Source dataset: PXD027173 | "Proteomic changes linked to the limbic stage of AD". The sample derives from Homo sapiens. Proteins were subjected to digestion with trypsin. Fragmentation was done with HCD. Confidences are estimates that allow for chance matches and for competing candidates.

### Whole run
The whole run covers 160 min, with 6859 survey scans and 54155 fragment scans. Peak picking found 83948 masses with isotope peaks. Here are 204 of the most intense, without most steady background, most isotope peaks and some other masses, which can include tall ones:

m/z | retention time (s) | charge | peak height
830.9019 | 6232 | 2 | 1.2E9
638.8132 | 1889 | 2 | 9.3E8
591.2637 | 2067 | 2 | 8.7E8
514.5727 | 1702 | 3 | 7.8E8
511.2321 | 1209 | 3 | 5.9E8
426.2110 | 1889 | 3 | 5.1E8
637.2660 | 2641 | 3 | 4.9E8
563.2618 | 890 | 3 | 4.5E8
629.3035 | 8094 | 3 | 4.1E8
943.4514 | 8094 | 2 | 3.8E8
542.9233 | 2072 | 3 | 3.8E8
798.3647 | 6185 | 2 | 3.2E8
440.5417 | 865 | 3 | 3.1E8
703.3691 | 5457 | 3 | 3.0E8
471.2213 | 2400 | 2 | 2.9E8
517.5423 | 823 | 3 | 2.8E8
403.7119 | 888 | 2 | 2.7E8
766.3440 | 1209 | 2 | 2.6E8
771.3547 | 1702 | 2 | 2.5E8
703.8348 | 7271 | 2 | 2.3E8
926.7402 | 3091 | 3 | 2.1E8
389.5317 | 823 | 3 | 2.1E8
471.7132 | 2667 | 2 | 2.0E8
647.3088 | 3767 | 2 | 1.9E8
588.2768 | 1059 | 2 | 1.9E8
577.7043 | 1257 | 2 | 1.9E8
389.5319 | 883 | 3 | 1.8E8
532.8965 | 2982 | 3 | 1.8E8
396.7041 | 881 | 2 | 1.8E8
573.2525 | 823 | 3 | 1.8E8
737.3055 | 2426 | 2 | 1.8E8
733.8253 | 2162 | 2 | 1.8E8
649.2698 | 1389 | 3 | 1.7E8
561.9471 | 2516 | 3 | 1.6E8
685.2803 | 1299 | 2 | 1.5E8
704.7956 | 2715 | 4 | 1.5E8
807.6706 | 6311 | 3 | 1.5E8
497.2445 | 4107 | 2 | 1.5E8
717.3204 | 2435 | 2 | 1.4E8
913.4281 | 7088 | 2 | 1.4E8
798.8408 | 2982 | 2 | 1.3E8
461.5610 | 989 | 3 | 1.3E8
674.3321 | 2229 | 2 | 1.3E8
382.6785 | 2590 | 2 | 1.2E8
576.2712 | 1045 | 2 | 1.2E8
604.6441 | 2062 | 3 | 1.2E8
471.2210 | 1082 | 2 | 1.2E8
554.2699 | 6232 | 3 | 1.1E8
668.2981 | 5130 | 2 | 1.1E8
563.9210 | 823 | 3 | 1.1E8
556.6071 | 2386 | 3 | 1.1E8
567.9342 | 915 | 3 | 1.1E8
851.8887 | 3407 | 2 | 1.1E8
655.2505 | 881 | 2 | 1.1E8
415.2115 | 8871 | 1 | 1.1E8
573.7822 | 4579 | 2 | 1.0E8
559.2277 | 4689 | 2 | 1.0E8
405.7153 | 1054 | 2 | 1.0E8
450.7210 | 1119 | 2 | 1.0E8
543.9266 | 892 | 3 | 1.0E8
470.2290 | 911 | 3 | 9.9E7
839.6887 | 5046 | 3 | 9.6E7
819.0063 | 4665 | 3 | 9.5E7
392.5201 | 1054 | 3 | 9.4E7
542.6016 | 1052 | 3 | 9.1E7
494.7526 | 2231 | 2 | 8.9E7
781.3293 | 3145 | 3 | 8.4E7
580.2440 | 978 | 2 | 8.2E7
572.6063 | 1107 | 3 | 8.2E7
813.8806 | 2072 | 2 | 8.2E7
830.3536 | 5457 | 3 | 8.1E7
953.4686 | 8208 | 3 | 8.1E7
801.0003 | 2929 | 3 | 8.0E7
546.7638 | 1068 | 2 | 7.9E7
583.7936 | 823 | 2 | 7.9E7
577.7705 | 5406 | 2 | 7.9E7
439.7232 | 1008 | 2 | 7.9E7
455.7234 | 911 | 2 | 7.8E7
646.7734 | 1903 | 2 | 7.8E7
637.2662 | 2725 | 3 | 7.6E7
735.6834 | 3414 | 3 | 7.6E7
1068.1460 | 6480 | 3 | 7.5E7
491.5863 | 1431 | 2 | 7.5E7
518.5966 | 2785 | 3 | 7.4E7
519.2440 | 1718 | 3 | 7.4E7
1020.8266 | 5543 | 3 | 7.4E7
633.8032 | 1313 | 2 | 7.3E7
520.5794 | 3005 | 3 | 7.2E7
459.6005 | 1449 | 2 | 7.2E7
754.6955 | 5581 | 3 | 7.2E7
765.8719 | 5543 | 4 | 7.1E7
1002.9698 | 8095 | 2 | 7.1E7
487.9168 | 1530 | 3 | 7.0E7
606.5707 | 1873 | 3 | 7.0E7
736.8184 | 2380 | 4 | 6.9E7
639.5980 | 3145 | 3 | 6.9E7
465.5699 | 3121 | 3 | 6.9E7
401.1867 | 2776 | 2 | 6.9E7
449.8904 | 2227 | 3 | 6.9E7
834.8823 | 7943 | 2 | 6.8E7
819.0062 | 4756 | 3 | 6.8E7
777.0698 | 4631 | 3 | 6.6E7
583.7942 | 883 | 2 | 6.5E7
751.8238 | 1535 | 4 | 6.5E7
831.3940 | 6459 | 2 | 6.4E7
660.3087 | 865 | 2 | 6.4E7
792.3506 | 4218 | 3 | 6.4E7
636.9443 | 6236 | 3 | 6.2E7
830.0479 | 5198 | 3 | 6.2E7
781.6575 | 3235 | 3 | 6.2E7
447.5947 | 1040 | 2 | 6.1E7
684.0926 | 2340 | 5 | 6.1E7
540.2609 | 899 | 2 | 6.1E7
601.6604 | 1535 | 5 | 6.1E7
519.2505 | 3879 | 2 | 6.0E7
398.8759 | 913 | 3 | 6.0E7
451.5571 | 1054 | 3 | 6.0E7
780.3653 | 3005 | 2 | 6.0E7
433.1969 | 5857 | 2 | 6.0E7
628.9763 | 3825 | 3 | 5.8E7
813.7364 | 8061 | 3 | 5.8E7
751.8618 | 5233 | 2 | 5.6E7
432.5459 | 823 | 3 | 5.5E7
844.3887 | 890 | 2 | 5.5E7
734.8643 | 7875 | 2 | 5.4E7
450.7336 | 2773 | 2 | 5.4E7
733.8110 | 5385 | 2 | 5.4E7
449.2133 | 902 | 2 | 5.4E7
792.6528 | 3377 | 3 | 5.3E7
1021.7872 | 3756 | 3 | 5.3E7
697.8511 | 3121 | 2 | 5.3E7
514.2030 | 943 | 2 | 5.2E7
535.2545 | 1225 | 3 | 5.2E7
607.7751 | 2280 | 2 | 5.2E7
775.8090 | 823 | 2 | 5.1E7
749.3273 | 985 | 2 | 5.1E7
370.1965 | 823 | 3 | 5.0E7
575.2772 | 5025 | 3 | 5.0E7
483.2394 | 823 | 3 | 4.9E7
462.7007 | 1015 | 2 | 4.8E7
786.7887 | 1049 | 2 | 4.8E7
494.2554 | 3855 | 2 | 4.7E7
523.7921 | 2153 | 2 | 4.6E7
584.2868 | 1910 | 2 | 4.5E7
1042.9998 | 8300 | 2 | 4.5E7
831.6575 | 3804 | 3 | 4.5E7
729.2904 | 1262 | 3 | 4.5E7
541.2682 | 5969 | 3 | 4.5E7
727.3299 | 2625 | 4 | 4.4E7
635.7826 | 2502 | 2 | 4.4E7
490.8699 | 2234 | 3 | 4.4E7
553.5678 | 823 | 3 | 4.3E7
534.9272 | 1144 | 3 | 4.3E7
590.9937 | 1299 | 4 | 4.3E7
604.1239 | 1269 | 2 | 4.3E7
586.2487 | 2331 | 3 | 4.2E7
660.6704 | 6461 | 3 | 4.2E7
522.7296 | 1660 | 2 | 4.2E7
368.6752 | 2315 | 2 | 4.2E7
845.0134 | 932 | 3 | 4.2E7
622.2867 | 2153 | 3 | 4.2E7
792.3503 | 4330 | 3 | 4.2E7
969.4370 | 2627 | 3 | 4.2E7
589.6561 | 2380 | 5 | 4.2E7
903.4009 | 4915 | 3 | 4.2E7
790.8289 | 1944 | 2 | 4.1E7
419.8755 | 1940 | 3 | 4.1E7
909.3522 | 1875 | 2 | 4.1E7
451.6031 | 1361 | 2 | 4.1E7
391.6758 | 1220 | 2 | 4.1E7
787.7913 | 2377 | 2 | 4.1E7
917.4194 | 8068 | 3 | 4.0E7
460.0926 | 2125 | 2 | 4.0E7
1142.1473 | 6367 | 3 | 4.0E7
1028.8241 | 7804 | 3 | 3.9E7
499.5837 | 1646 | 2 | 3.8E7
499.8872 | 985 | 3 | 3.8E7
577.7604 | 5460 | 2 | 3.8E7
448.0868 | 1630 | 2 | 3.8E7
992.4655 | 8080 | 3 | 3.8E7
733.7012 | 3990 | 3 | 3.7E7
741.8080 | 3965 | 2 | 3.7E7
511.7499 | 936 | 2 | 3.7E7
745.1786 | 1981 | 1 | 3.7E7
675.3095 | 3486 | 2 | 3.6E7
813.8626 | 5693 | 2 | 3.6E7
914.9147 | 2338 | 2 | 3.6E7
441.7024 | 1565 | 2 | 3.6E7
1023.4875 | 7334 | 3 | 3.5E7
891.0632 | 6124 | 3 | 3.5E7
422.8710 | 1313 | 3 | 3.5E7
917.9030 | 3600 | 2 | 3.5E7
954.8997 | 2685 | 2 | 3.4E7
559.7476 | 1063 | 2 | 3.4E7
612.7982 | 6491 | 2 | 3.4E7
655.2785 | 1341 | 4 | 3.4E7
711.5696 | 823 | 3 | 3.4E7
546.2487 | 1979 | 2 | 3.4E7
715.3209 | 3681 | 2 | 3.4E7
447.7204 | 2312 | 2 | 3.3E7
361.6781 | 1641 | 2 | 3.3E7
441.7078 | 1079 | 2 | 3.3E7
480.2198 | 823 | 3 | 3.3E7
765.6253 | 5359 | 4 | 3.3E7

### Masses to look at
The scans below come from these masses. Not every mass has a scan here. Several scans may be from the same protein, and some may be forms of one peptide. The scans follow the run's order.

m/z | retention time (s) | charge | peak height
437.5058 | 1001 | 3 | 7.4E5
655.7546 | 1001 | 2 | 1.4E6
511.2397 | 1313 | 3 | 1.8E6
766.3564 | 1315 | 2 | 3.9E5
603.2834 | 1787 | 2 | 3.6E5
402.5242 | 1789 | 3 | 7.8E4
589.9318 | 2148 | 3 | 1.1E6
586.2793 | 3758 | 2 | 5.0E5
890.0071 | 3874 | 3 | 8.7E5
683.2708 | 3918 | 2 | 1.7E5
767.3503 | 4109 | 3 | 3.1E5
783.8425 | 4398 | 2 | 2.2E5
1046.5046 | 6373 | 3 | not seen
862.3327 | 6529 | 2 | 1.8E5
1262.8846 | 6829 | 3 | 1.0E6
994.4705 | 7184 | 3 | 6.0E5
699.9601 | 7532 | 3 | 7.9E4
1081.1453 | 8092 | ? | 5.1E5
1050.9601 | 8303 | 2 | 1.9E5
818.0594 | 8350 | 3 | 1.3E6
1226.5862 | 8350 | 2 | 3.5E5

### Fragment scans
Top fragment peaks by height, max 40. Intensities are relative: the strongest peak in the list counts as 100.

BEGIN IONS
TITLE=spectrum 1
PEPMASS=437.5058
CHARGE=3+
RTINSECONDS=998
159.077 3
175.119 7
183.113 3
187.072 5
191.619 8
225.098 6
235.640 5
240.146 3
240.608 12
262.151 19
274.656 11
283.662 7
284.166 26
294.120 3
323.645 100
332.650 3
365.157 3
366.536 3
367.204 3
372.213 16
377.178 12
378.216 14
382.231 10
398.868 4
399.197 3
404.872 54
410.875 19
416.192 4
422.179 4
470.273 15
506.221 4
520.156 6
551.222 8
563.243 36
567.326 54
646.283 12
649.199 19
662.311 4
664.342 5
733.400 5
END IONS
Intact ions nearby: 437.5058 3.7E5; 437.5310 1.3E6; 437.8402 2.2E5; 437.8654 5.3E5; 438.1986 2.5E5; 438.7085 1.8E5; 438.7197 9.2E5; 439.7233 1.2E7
Candidate peptides: {"SHS(ph)AGEVGEDSR": "probable, 95%"}
Assignments: y1 = 175.12; b2 = 225.10; y2 = 262.15; b3-H3PO4 = 294.12; b4-H3PO4 = 365.16; y3 = 377.18; b5-H3PO4 = 422.18; y4 = 506.22; b5 = 520.16; b6-H3PO4 = 551.22; y5 = 563.24; b6 = 649.20; y6 = 662.31

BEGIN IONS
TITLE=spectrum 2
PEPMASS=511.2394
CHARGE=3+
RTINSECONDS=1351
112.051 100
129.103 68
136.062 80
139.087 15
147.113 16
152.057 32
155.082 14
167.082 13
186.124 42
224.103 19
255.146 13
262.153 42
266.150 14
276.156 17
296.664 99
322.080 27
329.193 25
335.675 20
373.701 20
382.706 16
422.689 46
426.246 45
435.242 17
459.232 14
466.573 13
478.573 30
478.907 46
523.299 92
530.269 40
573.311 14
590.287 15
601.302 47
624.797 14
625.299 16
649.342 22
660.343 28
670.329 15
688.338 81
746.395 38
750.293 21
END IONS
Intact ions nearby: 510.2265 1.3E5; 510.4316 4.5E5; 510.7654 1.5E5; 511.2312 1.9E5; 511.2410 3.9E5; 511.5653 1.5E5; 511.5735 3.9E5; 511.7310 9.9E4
Candidate peptides: {"RGSSAAASPGS(ph)PPPGR": "confident, 99%"}
Assignments: int PG = 155.08; y5++ = 262.15; y6-H3PO4++ = 296.66; int PGS(ph) = 322.08; y3 = 329.19; y8-H3PO4++ = 373.70; y8++ = 422.69; y4 = 426.25; b5 = 459.23; y5 = 523.30; b6 = 530.27; a7 = 573.31; b7 = 601.30; y7-H3PO4 = 649.34; a8 = 660.34; b8-H2O = 670.33; b8 = 688.34; y8-H3PO4 = 746.40

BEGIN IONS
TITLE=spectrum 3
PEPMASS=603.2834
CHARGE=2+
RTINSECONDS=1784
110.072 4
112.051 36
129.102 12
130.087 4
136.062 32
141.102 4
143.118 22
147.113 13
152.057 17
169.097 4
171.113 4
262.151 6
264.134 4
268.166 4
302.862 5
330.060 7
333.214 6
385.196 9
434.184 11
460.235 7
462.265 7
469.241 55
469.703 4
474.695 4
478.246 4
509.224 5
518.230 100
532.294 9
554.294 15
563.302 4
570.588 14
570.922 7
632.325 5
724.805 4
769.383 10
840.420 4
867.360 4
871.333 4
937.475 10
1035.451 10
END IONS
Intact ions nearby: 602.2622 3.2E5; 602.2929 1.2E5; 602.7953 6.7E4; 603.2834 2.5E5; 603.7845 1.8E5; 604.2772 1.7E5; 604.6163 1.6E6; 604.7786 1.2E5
Candidate peptides: {"GLPAHS(ph)TESVK": "probable, 90%", "GLPAHST(ph)ESVK": "unlikely, 5%"}
Assignments (top candidate): imm. H = 110.07; y1-H2O = 129.10; y1-NH3 = 130.09; int PA-CO = 141.10; a2 = 143.12; y1 = 147.11; int PA = 169.10; b2 = 171.11; b3 = 268.17; y3 = 333.21; y7-H3PO4++ = 385.20; y7++ = 434.18; y9-H3PO4++ = 469.24; y8++ = 469.70; y9-H2O++ = 509.22; y9++ = 518.23; precursor-H3PO4++ = 554.29; y5 = 563.30; y6-H3PO4 = 632.33; y7-H3PO4 = 769.38; y8-H3PO4 = 840.42; y7 = 867.36; y9-H3PO4 = 937.48; y9 = 1035.45

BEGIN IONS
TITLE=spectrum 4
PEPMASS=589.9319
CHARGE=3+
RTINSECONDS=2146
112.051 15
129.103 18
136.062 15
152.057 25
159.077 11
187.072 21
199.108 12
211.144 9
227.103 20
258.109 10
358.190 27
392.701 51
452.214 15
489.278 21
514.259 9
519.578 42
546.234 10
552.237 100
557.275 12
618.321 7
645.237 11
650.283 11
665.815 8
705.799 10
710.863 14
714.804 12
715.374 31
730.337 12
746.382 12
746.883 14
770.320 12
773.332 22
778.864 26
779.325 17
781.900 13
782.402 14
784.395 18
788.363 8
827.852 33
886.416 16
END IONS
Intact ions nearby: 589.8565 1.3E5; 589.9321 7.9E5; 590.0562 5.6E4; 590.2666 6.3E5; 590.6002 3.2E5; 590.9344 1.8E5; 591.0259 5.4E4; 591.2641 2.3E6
Candidate peptides: {"IPEESSDKS(ph)PETVNR": "confident, 98%"}
Assignments: int PE-CO = 199.11; b2 = 211.14; int PE = 227.10; y6++ = 358.19; y7-H3PO4++ = 392.70; y4 = 489.28; y9-H3PO4++ = 514.26; y14+++ = 552.24; precursor-H3PO4+++ = 557.28; y5 = 618.32; int PEESSD = 645.24; y11++ = 650.28; y12-H3PO4++ = 665.82; y12-H2O++ = 705.80; y12++ = 714.80; y6 = 715.37; y13-H3PO4++ = 730.34; y13-H2O++ = 770.32; y14-H3PO4++ = 778.86; y13++ = 779.33; y7-H3PO4 = 784.40; y14++ = 827.85; b8 = 886.42

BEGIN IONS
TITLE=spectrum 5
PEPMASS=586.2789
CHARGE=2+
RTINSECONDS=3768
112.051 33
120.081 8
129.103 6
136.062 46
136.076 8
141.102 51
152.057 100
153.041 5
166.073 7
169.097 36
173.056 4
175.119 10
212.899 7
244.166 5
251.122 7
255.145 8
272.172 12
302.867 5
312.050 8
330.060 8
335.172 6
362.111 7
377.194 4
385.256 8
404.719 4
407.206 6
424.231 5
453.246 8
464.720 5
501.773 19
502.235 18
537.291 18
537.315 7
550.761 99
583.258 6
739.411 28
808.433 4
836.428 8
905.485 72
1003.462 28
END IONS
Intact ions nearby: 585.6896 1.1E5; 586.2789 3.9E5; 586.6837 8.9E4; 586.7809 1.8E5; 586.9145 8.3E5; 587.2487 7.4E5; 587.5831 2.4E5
Candidate peptides: {"APPS(ph)PEQLPR": "confident, 99%"}
Assignments: a2 = 141.10; b2 = 169.10; y1 = 175.12; y2-NH3 = 255.15; y2 = 272.17; b4-H3PO4 = 335.17; int PPS(ph) = 362.11; y3 = 385.26; y7-H3PO4++ = 404.72; y8-H3PO4++ = 453.25; y9-H3PO4++ = 501.77; y8++ = 502.24; precursor-H3PO4++ = 537.29; y9++ = 550.76; y6 = 739.41; y7-H3PO4 = 808.43; y8-H3PO4 = 905.49; y8 = 1003.46

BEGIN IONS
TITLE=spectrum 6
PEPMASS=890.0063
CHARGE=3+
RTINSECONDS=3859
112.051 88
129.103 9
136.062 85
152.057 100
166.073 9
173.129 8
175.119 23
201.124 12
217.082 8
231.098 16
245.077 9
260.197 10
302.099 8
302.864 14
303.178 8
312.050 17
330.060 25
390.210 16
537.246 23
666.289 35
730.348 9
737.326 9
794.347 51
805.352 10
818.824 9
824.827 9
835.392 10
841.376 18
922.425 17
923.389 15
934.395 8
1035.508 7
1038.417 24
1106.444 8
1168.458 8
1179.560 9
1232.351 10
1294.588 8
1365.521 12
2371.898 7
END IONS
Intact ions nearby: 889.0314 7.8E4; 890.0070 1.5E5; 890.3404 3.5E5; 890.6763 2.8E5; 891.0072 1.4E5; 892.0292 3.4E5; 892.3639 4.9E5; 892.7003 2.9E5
Candidate peptides: {"LSSNC(cam)SGVEGDVT(ph)DEDEGAEM(ox)SQR": "confident, 99%"}
Assignments: a2 = 173.13; y1 = 175.12; b2 = 201.12; int EGD = 302.10; y2 = 303.18; y3 = 390.21; y4 = 537.25; y5 = 666.29; y7-CH4SO = 730.35; y6 = 737.33; y7 = 794.35; b8 = 805.35; y15-H3PO4++ = 818.82; y8 = 923.39; b9 = 934.40; y9 = 1038.42; b11 = 1106.44; y12-H3PO4 = 1365.52

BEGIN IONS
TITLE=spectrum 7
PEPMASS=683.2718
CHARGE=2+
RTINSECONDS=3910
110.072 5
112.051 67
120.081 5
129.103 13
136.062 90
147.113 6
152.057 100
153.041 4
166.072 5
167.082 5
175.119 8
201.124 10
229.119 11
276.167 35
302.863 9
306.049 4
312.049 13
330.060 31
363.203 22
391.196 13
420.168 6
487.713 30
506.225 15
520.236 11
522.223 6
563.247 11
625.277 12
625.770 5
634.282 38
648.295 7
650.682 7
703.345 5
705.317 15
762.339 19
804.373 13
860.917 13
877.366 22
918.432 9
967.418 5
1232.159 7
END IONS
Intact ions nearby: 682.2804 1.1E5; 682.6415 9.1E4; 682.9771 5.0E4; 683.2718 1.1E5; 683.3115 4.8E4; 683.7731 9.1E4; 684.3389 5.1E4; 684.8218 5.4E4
Candidate peptides: {"NYLDAANMS(ph)MR": "possible, 40%"}
Assignments: y1 = 175.12; a3 = 363.20; b3 = 391.20; b4 = 506.23; precursor-H3PO4++ = 634.28; b6 = 648.30; b7 = 762.34; y8-H3PO4 = 877.37

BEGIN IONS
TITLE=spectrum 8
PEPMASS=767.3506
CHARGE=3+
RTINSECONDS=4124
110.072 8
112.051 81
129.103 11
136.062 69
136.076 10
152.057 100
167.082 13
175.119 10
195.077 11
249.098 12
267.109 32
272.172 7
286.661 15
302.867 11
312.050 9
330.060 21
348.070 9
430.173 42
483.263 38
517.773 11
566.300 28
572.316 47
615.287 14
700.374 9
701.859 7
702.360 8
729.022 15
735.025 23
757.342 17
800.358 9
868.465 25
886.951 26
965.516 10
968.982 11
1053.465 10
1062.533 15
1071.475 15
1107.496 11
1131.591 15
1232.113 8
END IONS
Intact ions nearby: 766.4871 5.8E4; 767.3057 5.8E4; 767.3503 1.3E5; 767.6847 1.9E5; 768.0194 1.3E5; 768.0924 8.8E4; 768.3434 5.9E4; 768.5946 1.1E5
Candidate peptides: {"EHYPVSSPSSPS(ph)PPAQPGGVSR": "probable, 90%"}
Assignments: imm. H = 110.07; imm. Y = 136.08; y1 = 175.12; b2-H2O = 249.10; b2 = 267.11; y6++ = 286.66; b3 = 430.17; y10++ = 483.26; y11-H3PO4++ = 517.77; y12-H3PO4++ = 566.30; y6 = 572.32; y12++ = 615.29; y7 = 700.37; y15-H3PO4++ = 701.86; y15-H3PO4++ isotope = 702.36; b7 = 800.36; y9 = 868.47; y19-H3PO4++ = 886.95; y10 = 965.52; b10-H2O = 1053.47; b10 = 1071.48; y12-H3PO4 = 1131.59

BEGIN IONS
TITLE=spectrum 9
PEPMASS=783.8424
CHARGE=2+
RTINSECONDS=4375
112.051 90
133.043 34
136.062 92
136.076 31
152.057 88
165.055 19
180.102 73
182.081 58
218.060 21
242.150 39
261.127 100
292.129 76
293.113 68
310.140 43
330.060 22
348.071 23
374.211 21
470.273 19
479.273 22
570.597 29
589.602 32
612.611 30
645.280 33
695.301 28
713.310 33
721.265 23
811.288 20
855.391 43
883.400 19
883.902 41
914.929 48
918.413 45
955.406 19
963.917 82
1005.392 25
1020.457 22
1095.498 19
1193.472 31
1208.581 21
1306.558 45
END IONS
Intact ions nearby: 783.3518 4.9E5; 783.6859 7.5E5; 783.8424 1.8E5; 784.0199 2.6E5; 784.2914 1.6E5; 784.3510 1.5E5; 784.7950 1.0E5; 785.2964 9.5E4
Candidate peptides: {"LM(ox)LSTSEYSQS(ph)PK": "likely, 65%", "LM(ox)LSTSEYS(ph)QSPK": "unlikely, 15%"}
Assignments (top candidate): imm. Y = 136.08; b2 = 261.13; b3 = 374.21; y8 = 1005.39; y10-H3PO4 = 1095.50; y10 = 1193.47; y11-H3PO4 = 1208.58; y11 = 1306.56

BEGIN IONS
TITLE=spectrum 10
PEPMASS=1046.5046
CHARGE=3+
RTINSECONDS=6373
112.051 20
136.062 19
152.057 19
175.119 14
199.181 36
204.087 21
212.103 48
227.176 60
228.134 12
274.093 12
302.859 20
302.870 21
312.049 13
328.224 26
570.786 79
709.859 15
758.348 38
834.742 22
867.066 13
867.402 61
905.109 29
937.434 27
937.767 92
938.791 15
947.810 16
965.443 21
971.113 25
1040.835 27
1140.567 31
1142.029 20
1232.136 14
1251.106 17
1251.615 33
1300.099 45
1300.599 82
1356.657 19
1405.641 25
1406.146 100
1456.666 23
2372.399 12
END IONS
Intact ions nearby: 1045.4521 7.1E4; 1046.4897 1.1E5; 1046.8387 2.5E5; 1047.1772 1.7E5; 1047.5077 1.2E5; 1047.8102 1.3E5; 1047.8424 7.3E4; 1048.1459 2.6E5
Candidate peptides: {"LLTPNPGYGTQAGPSPAPPT(ph)PPEEEDLRR": "possible, 60%"}
Assignments: y1 = 175.12; a2 = 199.18; b2 = 227.18; b3 = 328.22; y9++ = 570.79; y12++ = 758.35; y26+++ = 937.43; y27+++ = 971.11; precursor-NH3+++ = 1040.84; y9 = 1140.57; y24-H3PO4++ = 1251.11; y24-H3PO4++ isotope = 1251.62; y24++ = 1300.10; y24++ isotope = 1300.60; y26-H3PO4++ = 1356.66; y26++ = 1405.64

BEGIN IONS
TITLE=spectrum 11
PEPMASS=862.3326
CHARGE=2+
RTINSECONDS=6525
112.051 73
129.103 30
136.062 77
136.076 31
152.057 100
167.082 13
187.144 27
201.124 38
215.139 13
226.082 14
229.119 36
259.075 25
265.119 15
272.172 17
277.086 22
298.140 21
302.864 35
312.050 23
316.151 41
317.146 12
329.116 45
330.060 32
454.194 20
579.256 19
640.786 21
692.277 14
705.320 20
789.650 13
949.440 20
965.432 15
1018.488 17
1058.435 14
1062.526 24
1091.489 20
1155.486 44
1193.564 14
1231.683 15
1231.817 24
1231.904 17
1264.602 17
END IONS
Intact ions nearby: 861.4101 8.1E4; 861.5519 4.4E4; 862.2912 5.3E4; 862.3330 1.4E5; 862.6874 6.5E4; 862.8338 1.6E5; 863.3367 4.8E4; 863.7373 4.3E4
Candidate peptides: unknown

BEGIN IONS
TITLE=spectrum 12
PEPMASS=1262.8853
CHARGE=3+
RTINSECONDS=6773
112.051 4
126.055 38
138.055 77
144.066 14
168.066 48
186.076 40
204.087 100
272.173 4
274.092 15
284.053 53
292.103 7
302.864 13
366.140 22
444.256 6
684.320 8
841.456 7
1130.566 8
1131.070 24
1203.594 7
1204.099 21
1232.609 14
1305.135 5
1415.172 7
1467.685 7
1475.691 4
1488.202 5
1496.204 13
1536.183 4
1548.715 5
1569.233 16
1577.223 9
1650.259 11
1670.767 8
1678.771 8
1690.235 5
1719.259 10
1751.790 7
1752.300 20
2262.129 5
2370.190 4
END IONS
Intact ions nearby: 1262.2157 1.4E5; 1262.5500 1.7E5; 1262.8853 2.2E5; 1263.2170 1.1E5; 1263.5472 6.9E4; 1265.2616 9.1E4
Candidate peptides: no confident match

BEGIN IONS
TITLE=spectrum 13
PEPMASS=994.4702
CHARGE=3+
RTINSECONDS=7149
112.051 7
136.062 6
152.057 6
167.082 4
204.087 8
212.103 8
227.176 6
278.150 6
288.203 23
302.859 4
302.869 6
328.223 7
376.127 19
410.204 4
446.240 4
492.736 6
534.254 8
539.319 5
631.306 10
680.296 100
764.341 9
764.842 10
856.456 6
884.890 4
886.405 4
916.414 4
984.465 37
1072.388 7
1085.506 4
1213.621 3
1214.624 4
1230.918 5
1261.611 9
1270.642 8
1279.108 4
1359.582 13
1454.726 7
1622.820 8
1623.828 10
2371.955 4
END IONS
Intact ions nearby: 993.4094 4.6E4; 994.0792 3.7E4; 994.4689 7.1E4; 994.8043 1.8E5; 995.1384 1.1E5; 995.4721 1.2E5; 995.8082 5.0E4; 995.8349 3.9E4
Candidate peptides: {"LLTPNPGYGTQAGPSPAPPT(ph)PPEEEDLR": "probable, 90%"}
Assignments: int PN = 212.10; b2 = 227.18; y2 = 288.20; b3 = 328.22; int PPT(ph) = 376.13; int TPNP = 410.20; y8++ = 492.74; y9-H3PO4++ = 534.25; b5 = 539.32; y11-H3PO4++ = 631.31; y11++ = 680.30; y13++ = 764.34; y13++ isotope = 764.84; b8 = 856.46; y16++ = 884.89; y8 = 984.47; b12 = 1213.62; b12 isotope = 1214.62; y11-H3PO4 = 1261.61; b13 = 1270.64; y11 = 1359.58; b15 = 1454.73; b17 = 1622.82; b17 isotope = 1623.83

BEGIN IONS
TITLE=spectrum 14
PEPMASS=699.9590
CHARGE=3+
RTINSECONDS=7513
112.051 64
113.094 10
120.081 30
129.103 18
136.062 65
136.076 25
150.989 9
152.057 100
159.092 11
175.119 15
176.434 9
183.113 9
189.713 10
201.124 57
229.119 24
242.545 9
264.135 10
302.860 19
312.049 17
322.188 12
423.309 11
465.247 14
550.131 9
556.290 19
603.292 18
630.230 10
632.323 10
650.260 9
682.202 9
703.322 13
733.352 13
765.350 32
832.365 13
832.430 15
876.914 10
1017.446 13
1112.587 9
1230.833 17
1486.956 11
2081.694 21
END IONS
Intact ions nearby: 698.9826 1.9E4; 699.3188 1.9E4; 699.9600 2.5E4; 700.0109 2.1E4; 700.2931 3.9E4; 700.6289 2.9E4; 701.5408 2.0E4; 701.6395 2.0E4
Candidate peptides: {"DLSSS(ph)PPGPYGQEM(ox)YAFR": "possible, 60%", "DLSS(ph)SPPGPYGQEM(ox)YAFR": "unlikely, 15%", "DLS(ph)SSPPGPYGQEM(ox)YAFR": "unlikely, 10%"}
Assignments (top candidate): imm. F = 120.08; imm. Y = 136.08; y1 = 175.12; a2 = 201.12; b2 = 229.12; y2 = 322.19; y4 = 556.29; y5 = 703.32; y6 = 832.37; y8 = 1017.45

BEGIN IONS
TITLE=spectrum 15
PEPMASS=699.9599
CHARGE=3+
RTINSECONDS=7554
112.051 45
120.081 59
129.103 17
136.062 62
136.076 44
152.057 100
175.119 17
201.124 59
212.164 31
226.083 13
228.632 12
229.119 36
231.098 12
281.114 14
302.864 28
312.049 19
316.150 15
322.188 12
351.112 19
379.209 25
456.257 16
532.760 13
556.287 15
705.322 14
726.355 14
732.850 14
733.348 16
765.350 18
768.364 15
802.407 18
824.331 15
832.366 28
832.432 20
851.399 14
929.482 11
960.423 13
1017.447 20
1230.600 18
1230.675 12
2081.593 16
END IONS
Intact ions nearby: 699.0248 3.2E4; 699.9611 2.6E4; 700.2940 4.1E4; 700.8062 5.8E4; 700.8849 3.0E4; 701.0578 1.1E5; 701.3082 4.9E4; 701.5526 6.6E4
Candidate peptides: {"DLSSS(ph)PPGPYGQEM(ox)YAFR": "likely, 70%", "DLSS(ph)SPPGPYGQEM(ox)YAFR": "unlikely, 10%", "DLSSSPPGPY(ph)GQEM(ox)YAFR": "unlikely, 5%"}
Assignments (top candidate): imm. F = 120.08; imm. Y = 136.08; y1 = 175.12; a2 = 201.12; b2 = 229.12; b3 = 316.15; y2 = 322.19; y4 = 556.29; y6-CH4SO = 768.36; y6 = 832.37; y7 = 960.42; y8 = 1017.45

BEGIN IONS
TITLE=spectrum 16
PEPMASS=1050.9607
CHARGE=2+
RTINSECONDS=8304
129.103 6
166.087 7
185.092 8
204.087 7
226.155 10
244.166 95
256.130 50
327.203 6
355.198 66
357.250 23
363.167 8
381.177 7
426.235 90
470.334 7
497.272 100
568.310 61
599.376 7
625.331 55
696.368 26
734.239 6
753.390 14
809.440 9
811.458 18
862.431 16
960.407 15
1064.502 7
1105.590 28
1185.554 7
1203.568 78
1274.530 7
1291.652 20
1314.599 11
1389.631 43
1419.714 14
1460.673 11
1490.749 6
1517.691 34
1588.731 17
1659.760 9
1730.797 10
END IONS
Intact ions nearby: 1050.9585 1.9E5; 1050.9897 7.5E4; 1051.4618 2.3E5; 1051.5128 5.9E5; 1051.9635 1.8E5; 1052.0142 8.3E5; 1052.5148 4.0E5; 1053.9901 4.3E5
Candidate peptides: {"AGSPDQGELQVS(ph)ELTQQSF": "unlikely, 15%", "AGSPDQGELQVSELT(ph)QQSF": "unlikely, 15%", "AGS(ph)PDQGELQVSELTQQSF": "unlikely, 5%", "AGSPDQGELQVSELTQQS(ph)F": "unlikely, 5%"}
Assignments (top candidate): y1 = 166.09; y3-H2O = 363.17; y3 = 381.18; b11-H2O = 1064.50

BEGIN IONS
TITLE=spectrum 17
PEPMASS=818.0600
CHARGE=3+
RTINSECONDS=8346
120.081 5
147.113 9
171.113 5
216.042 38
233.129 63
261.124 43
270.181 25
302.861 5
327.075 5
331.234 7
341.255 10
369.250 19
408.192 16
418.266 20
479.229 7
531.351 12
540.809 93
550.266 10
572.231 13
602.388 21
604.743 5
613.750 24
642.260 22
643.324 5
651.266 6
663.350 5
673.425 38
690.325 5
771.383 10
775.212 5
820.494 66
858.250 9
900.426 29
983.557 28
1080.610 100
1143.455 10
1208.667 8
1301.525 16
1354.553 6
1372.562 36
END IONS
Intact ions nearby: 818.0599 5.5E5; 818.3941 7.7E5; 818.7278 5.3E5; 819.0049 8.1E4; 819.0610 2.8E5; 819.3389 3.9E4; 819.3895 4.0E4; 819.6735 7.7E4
Candidate peptides: {"IGVVGGC(cam)QEY(ph)TGAPYFAAISALK": "confident, 99%"}
Assignments: imm. F = 120.08; y1 = 147.11; b2 = 171.11; imm. Y(ph) = 216.04; int PY-CO = 233.13; int PY = 261.12; b3 = 270.18; y3 = 331.23; a4 = 341.26; b4 = 369.25; int PYF = 408.19; y4 = 418.27; int APYF = 479.23; y5 = 531.35; y10++ = 540.81; int PYFAA = 550.27; y6 = 602.39; b7 = 643.32; int PYFAAI = 663.35; y7 = 673.43; b8 = 771.38; y8 = 820.49; b9 = 900.43; y9 = 983.56; y10 = 1080.61; b10 = 1143.46; y12 = 1208.67; b12 = 1301.53; b13-H2O = 1354.55; b13 = 1372.56

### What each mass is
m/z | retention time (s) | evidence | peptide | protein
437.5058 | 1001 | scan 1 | SHS(ph)AGEVGEDSR | HECW2
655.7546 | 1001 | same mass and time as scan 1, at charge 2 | SHS(ph)AGEVGEDSR | HECW2
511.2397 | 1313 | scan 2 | RGSSAAASPGS(ph)PPPGR | STK32C
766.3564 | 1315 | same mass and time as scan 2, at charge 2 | RGSSAAASPGS(ph)PPPGR | STK32C
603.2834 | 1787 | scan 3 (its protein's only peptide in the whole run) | GLPAHS(ph)TESVK (site uncertain) | SLC16A14 (rests on one peptide)
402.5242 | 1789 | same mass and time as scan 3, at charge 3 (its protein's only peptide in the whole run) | GLPAHS(ph)TESVK (site uncertain) | SLC16A14 (rests on one peptide)
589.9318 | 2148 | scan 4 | IPEESSDKS(ph)PETVNR | MLIP
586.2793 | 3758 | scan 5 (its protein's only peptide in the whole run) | APPS(ph)PEQLPR | CHD5 (rests on one peptide)
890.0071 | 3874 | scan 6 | LSSNC(cam)SGVEGDVT(ph)DEDEGAEM(ox)SQR | PLCL2
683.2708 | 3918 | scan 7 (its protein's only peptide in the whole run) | NYLDAANMS(ph)MR (only a guess) | BDNF, if the peptide is right (rests on one peptide)
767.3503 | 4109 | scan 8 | EHYPVSSPSSPS(ph)PPAQPGGVSR | ANKRD17
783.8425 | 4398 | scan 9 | LM(ox)LSTSEYSQS(ph)PK (site uncertain) | TP53BP1
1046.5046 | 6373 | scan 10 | LLTPNPGYGTQAGPSPAPPT(ph)PPEEEDLRR (uncertain) | MCOLN1, if the peptide is right
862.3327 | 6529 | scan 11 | no label | -
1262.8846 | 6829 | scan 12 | no label | -
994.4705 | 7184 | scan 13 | LLTPNPGYGTQAGPSPAPPT(ph)PPEEEDLR | MCOLN1
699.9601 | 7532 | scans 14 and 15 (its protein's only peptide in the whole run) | DLSSS(ph)PPGPYGQEM(ox)YAFR (site uncertain) | PRKAB2 (rests on one peptide)
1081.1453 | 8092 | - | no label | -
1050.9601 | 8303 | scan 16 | AGSPDQGELQVS(ph)ELTQQSF (only a guess) | MLIP, if the peptide is right
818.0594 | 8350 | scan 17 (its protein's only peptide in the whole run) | IGVVGGC(cam)QEY(ph)TGAPYFAAISALK | NAXD (rests on one peptide)
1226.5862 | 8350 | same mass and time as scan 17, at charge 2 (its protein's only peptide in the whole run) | IGVVGGC(cam)QEY(ph)TGAPYFAAISALK | NAXD (rests on one peptide)